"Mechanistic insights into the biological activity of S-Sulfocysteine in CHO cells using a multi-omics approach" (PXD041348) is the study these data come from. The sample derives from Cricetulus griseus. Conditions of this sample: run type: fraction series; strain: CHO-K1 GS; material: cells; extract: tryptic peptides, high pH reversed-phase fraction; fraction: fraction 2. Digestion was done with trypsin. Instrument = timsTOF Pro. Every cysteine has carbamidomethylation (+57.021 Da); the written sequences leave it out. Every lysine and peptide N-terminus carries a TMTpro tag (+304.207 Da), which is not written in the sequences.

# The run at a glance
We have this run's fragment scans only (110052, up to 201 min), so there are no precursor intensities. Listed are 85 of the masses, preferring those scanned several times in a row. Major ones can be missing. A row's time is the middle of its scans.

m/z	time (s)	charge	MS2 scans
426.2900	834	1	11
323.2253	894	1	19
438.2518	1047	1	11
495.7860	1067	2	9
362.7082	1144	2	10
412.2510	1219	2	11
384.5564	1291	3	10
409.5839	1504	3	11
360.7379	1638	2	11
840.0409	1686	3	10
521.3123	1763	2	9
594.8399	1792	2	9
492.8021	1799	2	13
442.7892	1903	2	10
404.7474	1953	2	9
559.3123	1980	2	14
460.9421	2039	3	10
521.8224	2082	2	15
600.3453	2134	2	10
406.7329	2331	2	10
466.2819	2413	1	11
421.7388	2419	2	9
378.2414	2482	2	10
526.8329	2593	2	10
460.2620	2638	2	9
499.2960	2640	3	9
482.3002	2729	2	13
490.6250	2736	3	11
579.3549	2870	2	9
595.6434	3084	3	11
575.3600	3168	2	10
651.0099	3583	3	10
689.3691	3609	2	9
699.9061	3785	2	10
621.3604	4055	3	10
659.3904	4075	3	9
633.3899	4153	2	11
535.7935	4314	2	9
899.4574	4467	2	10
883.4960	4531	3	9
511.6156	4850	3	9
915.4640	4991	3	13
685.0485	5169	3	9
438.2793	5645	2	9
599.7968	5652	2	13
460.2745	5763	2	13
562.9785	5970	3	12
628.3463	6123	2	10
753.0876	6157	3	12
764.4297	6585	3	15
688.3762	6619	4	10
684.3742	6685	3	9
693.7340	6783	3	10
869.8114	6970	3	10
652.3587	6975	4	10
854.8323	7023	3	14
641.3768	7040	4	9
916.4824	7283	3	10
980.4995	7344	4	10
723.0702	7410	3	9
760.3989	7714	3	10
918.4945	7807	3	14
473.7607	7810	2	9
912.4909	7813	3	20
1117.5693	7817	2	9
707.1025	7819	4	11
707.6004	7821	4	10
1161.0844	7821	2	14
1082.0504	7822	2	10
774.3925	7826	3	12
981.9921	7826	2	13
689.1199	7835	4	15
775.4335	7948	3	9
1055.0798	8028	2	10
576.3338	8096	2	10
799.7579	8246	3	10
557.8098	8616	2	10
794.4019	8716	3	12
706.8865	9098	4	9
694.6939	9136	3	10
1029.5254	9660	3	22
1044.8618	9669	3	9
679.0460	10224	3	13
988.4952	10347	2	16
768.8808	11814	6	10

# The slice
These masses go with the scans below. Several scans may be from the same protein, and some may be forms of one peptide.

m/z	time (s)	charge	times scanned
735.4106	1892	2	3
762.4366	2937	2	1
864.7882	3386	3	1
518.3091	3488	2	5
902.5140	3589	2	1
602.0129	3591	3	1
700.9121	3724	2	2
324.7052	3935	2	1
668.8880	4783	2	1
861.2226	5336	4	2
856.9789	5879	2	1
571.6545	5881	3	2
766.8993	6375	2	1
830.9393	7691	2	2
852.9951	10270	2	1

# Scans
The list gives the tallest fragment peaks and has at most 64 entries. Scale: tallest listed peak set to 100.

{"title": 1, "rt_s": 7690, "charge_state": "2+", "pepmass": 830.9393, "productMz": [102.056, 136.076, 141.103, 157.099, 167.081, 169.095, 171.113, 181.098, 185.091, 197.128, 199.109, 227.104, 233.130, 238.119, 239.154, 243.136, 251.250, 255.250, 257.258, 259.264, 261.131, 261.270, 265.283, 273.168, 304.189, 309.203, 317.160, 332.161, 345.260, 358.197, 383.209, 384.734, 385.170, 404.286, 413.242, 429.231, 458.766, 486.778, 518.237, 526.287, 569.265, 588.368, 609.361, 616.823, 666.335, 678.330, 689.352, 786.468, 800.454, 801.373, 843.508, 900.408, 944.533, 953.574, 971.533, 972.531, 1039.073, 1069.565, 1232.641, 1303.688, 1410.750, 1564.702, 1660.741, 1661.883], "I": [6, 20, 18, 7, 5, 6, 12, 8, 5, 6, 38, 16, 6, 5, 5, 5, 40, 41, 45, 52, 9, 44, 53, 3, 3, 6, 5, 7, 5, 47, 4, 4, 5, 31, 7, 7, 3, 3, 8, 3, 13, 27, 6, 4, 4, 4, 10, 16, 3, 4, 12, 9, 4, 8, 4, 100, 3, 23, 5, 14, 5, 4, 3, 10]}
Labelled peaks: y3 (358.20); y4 (429.23); y6 (689.35); b1 (404.29); b3 (588.37); b5 (786.47); b7 (972.53); b9 (1232.64); b10 (1303.69); y2-18 (243.14); a7 (944.53); internal PYA (332.16); internal PTGE (385.17); immonium E (102.06); immonium Y (136.08)
Candidate peptides:
#1 VPSPTGEPYAPEL (99%)
Protein: Molybdate-anion transporter (Mfsd5, G3HV52)

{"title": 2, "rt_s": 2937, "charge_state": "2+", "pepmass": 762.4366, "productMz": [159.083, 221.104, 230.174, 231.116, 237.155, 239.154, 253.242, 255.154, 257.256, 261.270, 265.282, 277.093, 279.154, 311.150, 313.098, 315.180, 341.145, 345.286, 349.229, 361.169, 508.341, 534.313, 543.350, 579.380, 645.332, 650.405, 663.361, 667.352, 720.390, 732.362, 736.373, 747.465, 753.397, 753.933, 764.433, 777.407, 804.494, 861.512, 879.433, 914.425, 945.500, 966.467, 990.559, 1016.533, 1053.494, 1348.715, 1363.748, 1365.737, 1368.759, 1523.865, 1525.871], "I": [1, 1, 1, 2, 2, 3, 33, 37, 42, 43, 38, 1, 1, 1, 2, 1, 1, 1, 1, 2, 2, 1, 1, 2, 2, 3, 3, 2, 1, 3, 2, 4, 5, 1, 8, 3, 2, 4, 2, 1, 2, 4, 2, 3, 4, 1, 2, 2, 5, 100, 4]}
Labelled peaks: y2 (508.34); y3 (579.38); y4 (650.41); y5 (747.47); y6 (804.49); y7 (861.51); y8 (990.56); b2 (534.31); b3 (663.36); b4 (720.39); b5 (777.41); b7 (945.50); b8 (1016.53); prec-17^2 (753.93); prec (1523.87)
Candidate peptides:
#1 TQEGGPAAGK (90%)
Protein: Microtubule-associated protein 6 isoform X3 (Map6, A0A9J7FQ74)

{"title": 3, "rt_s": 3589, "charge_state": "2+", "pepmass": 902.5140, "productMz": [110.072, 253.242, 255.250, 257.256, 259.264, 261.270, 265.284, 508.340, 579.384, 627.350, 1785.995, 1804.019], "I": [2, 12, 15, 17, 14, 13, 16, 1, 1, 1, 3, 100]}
Labelled peaks: y2 (508.34); y3 (579.38); b3 (627.35); prec (1804.02); immonium H (110.07)
Candidate peptides:
#1 ANHQEVLEAGK (90%)
Protein: Purine nucleoside phosphorylase (Pnp, A0A061ILE8)

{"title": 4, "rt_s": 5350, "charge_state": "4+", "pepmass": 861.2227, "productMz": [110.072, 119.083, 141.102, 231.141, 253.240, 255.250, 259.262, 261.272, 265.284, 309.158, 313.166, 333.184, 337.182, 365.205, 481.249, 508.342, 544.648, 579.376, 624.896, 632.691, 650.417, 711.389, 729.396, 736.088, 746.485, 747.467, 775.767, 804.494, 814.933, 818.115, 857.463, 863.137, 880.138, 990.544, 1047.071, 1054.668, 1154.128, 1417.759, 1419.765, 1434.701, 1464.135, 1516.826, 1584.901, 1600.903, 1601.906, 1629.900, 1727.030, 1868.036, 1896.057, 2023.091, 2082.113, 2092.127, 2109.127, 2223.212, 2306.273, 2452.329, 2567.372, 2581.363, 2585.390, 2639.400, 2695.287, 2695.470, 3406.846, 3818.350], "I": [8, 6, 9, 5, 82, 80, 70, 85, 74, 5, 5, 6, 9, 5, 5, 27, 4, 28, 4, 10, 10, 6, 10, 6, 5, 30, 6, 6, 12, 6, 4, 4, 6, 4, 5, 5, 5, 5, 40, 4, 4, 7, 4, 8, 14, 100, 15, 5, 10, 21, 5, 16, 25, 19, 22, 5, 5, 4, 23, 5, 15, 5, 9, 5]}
Compared with scan 2, the neutral mass is about 1918.00 Da heavier. Recurring here: scan 2's y2, y3, y4, y5, y6 and y8. Moved by the same mass: scan 2's b2 to 2452.33 (b17 here), b3 to 2581.36 (b18 here).
Labelled peaks: y2 (508.34); y3 (579.38); y4 (650.42); y5 (747.47); y6 (804.49); y8 (990.54); b4 (729.40); b7 (1419.77); b8 (1516.83); b9 (1629.90); b13 (2023.09); b15 (2223.21); b17 (2452.33); b17^3 (818.12); b18 (2581.36); b19^3 (880.14); b20 (2695.47); b14-18 (2092.13); b14-17^2 (1047.07); b16-18 (2306.27); b16-17^2 (1154.13); a9 (1601.91); immonium H (110.07)
Candidate peptides:
#1 TEGHEEKPLPPAQSLTQEGGPAAGK (99%)
Protein: Microtubule-associated protein 6 isoform X3 (Map6, A0A9J7FQ74)

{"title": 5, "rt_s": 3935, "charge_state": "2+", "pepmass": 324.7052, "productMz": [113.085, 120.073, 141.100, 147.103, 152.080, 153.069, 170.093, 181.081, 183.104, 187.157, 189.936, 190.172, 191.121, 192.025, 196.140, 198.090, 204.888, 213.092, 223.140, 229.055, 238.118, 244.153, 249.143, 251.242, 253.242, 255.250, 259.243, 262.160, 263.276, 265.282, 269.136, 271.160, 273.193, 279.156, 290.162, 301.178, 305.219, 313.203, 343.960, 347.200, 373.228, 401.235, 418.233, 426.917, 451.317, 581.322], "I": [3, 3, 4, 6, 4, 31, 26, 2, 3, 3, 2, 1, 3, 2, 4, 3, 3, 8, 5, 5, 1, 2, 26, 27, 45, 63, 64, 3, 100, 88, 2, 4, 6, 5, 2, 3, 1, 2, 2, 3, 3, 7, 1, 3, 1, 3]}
Labelled peaks: -
Candidate peptides: no reliable match

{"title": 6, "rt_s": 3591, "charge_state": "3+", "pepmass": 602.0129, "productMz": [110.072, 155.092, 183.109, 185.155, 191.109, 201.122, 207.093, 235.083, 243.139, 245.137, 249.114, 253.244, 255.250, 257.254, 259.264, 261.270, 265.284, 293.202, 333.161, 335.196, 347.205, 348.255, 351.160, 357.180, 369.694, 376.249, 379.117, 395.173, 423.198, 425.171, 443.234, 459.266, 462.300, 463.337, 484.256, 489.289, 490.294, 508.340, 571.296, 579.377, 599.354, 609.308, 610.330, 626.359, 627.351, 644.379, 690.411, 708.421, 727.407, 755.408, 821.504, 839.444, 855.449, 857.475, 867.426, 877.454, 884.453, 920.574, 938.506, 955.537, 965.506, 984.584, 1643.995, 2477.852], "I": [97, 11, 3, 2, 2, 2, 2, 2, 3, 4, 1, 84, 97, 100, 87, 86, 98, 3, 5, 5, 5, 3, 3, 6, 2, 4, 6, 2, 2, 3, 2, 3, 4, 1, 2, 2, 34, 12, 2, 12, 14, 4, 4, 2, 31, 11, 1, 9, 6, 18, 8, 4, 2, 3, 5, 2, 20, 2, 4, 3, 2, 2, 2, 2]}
The same neutral mass as scan 3, at another charge and at about the same time. Shared peaks include scan 3's b3, y2 and y3.
Labelled peaks: y2 (508.34); y3 (579.38); y4 (708.42); y5 (821.50); y6 (920.57); b1 (376.25); b2 (490.29); b3 (627.35); b4 (755.41); b5 (884.45); y4-18 (690.41); b3-17 (610.33); b4-17^2 (369.69); b5-17 (867.43); b6-18 (965.51); a1 (348.26); a2 (462.30); a3 (599.35); immonium H (110.07)
Candidate peptides:
#1 ANHQEVLEAGK (99%)
Protein: Purine nucleoside phosphorylase (Pnp, A0A061ILE8)

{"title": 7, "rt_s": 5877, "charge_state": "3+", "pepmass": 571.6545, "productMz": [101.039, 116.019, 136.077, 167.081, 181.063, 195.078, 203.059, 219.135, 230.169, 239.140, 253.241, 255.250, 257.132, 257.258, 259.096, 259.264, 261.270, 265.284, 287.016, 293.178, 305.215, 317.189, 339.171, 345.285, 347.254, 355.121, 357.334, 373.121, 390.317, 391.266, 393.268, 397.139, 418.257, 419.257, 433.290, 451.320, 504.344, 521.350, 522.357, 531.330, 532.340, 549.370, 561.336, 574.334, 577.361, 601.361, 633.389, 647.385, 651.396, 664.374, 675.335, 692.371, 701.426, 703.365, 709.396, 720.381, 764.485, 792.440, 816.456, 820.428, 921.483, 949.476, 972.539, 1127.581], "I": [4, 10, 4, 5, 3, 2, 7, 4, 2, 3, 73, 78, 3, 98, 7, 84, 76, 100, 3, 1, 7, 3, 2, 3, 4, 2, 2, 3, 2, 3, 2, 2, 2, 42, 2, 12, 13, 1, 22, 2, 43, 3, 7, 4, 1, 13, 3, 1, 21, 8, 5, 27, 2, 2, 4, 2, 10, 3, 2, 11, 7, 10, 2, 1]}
Labelled peaks: y1 (451.32); y2 (522.36); y3 (651.40); y4 (764.49); b1 (419.26); b2 (532.34); b3 (692.37); b4 (820.43); b5 (949.48); y3-18 (633.39); a1 (391.27); a2 (504.34); a3 (664.37); a4 (792.44); a5 (921.48); whole tag (305.22)
Candidate peptides:
#1 NLCQELEAK (99%)
Protein: Rho GTPase-activating protein 18 (LOC103158731, A0A8C2LG22)

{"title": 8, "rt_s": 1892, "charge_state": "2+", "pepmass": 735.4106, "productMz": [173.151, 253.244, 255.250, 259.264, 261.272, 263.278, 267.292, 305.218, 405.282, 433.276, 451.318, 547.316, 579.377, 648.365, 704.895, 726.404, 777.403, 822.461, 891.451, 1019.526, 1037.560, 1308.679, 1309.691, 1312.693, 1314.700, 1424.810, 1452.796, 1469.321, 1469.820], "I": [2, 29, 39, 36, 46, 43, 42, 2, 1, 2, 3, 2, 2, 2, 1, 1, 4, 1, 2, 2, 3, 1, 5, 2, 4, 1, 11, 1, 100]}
Labelled peaks: y1 (451.32); y2 (579.38); y4 (822.46); y6 (1037.56); b1 (433.28); b2 (547.32); b3 (648.37); b4 (777.40); b5 (891.45); b6 (1019.53); a1 (405.28); prec-18^2 (726.40); prec (1469.82)
Candidate peptides:
#1 QNTENQK (90%)
Protein: Rho GTPase-activating protein 18 (LOC103158731, A0A8C2LG22)

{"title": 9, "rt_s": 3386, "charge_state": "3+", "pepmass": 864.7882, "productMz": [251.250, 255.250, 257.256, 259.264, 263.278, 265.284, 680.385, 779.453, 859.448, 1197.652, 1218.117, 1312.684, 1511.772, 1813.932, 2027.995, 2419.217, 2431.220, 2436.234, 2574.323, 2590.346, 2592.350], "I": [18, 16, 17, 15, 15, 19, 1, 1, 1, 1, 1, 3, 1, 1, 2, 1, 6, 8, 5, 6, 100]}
Labelled peaks: y3 (680.39); y4 (779.45); b5 (1197.65); b6 (1312.68); b8 (1511.77); b12 (1813.93); b14 (2028.00); prec (2592.35)
Candidate peptides:
#1 CQGKDDQASSGAVDNK (90%)
Protein: Rho GTPase-activating protein 18 (LOC103158731, A0A8C2LG22)

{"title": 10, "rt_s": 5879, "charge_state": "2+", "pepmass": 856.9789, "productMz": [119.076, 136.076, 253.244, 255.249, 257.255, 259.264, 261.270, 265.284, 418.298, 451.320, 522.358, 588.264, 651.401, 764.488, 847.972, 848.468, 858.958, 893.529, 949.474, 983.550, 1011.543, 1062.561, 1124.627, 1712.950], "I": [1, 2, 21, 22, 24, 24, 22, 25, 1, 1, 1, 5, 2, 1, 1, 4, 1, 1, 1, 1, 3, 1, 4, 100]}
The same neutral mass as scan 7, in a different charge state and at about the same time. The peaks in common include scan 7's b5, y1, y2, y3 and y4.
Labelled peaks: y1 (451.32); y2 (522.36); y3 (651.40); y4 (764.49); y5 (893.53); b5 (949.47); b6 (1062.56); prec-18^2 (847.97); prec-17^2 (848.47); prec (1712.95)
Candidate peptides:
#1 NLCQELEAK (90%)
Protein: Rho GTPase-activating protein 18 (LOC103158731, A0A8C2LG22)

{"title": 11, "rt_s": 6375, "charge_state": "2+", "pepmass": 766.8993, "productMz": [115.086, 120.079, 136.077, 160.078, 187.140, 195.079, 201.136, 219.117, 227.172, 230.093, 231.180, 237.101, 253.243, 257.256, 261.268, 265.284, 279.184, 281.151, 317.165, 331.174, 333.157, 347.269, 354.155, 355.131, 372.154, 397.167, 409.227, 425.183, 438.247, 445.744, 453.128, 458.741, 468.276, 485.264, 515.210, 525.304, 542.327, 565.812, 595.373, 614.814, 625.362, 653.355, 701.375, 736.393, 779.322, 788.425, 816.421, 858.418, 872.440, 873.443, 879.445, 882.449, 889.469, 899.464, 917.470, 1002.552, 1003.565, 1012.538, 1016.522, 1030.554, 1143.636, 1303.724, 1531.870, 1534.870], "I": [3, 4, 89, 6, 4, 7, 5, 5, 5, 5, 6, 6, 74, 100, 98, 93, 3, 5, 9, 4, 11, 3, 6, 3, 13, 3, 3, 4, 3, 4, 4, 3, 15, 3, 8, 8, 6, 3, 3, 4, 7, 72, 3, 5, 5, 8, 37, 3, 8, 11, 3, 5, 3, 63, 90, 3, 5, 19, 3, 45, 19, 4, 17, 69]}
Labelled peaks: b1 (468.28); b2 (525.30); b3 (653.36); b4 (816.42); b5 (917.47); b6 (1030.55); b7 (1143.64); y3-18 (372.15); b5-18 (899.46); b6-18 (1012.54); a3 (625.36); a4 (788.43); a5 (889.47); a6 (1002.55); immonium Y (136.08)
Candidate peptides:
#1 YGQYTIIQEN (99%)
Protein: Rho GTPase-activating protein 18 (LOC103158731, A0A8C2LG22)

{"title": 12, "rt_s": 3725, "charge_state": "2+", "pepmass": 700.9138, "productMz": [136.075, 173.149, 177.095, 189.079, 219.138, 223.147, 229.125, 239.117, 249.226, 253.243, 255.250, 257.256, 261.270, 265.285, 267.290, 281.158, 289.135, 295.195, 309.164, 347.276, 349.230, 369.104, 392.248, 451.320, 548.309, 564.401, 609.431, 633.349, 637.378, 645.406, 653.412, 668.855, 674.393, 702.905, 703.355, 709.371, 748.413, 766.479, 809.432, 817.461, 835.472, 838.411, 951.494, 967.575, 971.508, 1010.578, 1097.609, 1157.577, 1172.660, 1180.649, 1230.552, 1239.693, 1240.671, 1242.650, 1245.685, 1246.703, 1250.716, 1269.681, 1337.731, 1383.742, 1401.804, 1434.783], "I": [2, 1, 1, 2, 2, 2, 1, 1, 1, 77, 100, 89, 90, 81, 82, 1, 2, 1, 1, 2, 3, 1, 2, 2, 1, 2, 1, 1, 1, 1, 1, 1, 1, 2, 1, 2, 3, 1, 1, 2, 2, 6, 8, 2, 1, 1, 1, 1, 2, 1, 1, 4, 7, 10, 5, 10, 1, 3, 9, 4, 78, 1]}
Labelled peaks: y1 (451.32); y3 (653.41); y6 (967.58); b2 (548.31); b4 (748.41)
Candidate peptides:
#1 ENSITTK (85%)
Protein: Pre-mRNA-splicing factor SLU7 (Slu7, A0A8C2MD05)

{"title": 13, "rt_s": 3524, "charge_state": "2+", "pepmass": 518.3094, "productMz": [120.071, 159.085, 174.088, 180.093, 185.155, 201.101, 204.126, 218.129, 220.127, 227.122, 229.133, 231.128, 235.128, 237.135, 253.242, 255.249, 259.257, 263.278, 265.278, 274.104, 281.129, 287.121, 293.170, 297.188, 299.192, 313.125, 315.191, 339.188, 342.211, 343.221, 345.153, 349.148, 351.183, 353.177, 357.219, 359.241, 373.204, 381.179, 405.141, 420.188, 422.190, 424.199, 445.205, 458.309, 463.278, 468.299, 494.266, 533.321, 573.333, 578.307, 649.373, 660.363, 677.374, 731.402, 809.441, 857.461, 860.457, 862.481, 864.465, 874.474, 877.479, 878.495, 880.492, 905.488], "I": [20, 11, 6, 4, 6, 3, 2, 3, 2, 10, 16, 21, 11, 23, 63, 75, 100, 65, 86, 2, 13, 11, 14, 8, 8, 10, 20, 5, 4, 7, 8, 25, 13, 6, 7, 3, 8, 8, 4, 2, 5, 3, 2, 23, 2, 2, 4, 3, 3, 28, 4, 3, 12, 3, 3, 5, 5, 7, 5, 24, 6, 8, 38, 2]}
Labelled peaks: y3 (359.24); y4 (458.31); y5 (573.33); y6 (660.36); b2 (463.28); b3 (578.31); b4 (677.37); y3-17 (342.21)
Candidate peptides:
#1 ASDVLAR (90%)
Protein: Rho GTPase-activating protein 18 (LOC103158731, A0A8C2LG22)

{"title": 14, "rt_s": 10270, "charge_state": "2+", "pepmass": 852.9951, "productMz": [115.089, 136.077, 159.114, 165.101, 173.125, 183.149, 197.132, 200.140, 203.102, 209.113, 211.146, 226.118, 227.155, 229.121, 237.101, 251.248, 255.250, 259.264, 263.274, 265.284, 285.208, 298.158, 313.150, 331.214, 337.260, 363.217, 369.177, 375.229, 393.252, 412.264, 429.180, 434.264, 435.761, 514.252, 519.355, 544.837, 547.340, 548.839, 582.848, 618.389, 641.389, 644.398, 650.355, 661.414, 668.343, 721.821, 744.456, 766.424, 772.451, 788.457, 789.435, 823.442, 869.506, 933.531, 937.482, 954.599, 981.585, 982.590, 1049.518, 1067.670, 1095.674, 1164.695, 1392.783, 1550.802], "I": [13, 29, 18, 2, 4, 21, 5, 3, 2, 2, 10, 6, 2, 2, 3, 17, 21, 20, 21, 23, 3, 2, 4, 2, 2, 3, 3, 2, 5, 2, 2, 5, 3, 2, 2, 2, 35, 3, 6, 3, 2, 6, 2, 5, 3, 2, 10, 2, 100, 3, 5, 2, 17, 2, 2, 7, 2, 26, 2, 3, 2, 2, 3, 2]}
Labelled peaks: y8 (933.53); b2 (547.34); b3 (644.40); b4 (772.45); b5 (869.51); b6 (982.59); b7 (1095.67); b8-18 (1164.70); a4 (744.46); a6 (954.60); internal LP-28 (183.15); internal LP (211.15); internal PQ (226.12); immonium Y (136.08)
Candidate peptides:
#1 ELPQPLLSVEYL (99%)
Protein: Rho GTPase-activating protein 18 (LOC103158731, A0A8C2LG22)

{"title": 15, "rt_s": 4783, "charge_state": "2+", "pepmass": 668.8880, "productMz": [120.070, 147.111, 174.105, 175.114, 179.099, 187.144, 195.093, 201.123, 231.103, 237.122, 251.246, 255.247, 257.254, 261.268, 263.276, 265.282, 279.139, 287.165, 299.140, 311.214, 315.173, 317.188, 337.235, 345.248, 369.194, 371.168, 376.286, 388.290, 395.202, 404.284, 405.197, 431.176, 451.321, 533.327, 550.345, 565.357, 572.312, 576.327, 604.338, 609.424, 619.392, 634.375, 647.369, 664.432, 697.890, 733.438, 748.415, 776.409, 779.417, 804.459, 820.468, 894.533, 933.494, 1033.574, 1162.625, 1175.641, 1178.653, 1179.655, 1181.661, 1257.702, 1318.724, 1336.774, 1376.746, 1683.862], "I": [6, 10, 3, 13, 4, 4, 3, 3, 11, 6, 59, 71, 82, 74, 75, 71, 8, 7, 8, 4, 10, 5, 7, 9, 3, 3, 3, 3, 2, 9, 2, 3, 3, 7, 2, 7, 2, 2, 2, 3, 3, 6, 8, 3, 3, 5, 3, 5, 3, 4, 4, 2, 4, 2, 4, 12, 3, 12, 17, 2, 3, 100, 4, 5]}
Labelled peaks: y5 (604.34); y7 (804.46); y8 (933.49); b1 (404.28); b2 (533.33); b3 (634.38); b4 (733.44); b5 (820.47); a1 (376.29); prec (1336.77)
Candidate peptides:
#1 VETVSQTLR (90%)
Protein: Rho GTPase-activating protein 18 (LOC103158731, A0A8C2LG22)

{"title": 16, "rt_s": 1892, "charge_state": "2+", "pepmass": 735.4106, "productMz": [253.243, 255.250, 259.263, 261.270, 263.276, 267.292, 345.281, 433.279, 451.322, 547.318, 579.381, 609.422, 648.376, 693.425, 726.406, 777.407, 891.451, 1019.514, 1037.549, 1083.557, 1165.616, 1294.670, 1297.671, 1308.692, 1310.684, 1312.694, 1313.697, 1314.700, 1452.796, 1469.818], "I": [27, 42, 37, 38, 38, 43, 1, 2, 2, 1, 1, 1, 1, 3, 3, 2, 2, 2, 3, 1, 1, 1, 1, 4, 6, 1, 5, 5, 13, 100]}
The same precursor as scan 8 and at about the same time. The peaks in common include scan 8's b1, b2, b4, b5, b6, y1, y2 and y6.
Labelled peaks: y1 (451.32); y2 (579.38); y3 (693.43); y6 (1037.55); b1 (433.28); b2 (547.32); b4 (777.41); b5 (891.45); b6 (1019.51); prec-18^2 (726.41); prec (1469.82)
Candidate peptides:
#1 QNTENQK (90%)
Protein: Rho GTPase-activating protein 18 (LOC103158731, A0A8C2LG22)

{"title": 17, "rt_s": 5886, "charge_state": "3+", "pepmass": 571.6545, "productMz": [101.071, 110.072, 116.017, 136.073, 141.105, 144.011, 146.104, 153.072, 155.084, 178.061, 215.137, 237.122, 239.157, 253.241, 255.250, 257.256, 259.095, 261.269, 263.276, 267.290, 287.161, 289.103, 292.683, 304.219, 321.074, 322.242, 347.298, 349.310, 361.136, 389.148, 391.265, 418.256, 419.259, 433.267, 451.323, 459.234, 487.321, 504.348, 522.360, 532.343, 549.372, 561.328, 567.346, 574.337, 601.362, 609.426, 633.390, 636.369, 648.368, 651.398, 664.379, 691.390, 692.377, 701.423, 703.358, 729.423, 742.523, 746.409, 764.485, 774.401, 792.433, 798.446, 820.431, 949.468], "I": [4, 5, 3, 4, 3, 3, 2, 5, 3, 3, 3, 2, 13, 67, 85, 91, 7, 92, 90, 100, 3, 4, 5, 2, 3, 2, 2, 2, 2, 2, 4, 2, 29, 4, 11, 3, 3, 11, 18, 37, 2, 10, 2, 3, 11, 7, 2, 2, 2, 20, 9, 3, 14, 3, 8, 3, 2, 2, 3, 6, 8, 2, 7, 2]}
Same precursor as scan 7 and at about the same time. The peaks in common include that scan's b2, b3, b4, b5, y1, y2, y3 and y4.
Labelled peaks: y1 (451.32); y2 (522.36); y3 (651.40); y4 (764.49); b1 (419.26); b2 (532.34); b3 (692.38); b4 (820.43); b5 (949.47); y3-18 (633.39); a1 (391.27); a2 (504.35); a3 (664.38); a4 (792.43); immonium Q (101.07)
Candidate peptides:
#1 NLCQELEAK (99%)
Protein: Rho GTPase-activating protein 18 (LOC103158731, A0A8C2LG22)

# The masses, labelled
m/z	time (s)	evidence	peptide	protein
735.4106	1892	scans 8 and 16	QNTENQK	Rho GTPase-activating protein 18 (A0A8C2LG22)
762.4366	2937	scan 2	TQEGGPAAGK	Map6
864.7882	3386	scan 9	CQGKDDQASSGAVDNK	Rho GTPase-activating protein 18 (A0A8C2LG22)
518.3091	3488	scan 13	ASDVLAR	Rho GTPase-activating protein 18 (A0A8C2LG22)
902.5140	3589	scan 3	ANHQEVLEAGK	Pnp
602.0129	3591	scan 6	ANHQEVLEAGK	Pnp
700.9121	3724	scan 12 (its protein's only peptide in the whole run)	ENSITTK	Slu7 (rests on one peptide)
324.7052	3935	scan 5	unknown	-
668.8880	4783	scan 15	VETVSQTLR	Rho GTPase-activating protein 18 (A0A8C2LG22)
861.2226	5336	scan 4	TEGHEEKPLPPAQSLTQEGGPAAGK	Map6
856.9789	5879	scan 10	NLCQELEAK	Rho GTPase-activating protein 18 (A0A8C2LG22)
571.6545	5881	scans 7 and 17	NLCQELEAK	Rho GTPase-activating protein 18 (A0A8C2LG22)
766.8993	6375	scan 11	YGQYTIIQEN	Rho GTPase-activating protein 18 (A0A8C2LG22)
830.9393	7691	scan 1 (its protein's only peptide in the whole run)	VPSPTGEPYAPEL	Mfsd5 (rests on one peptide)
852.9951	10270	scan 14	ELPQPLLSVEYL	Rho GTPase-activating protein 18 (A0A8C2LG22)

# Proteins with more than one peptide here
- Scans 2 and 4: 2 peptides of Microtubule-associated protein 6 isoform X3 (Map6, A0A9J7FQ74). These scans cover residues 263-272 and 294-318 of its 957 residues.
- Scans 7, 8, 9, 10, 11, 13, 14, 15, 16 and 17: 7 peptides of Rho GTPase-activating protein 18 (LOC103158731, A0A8C2LG22). These scans cover residues 41-50, 151-159, 200-215, 378-386, 412-423, 539-545 and 604-610 of its 666 residues.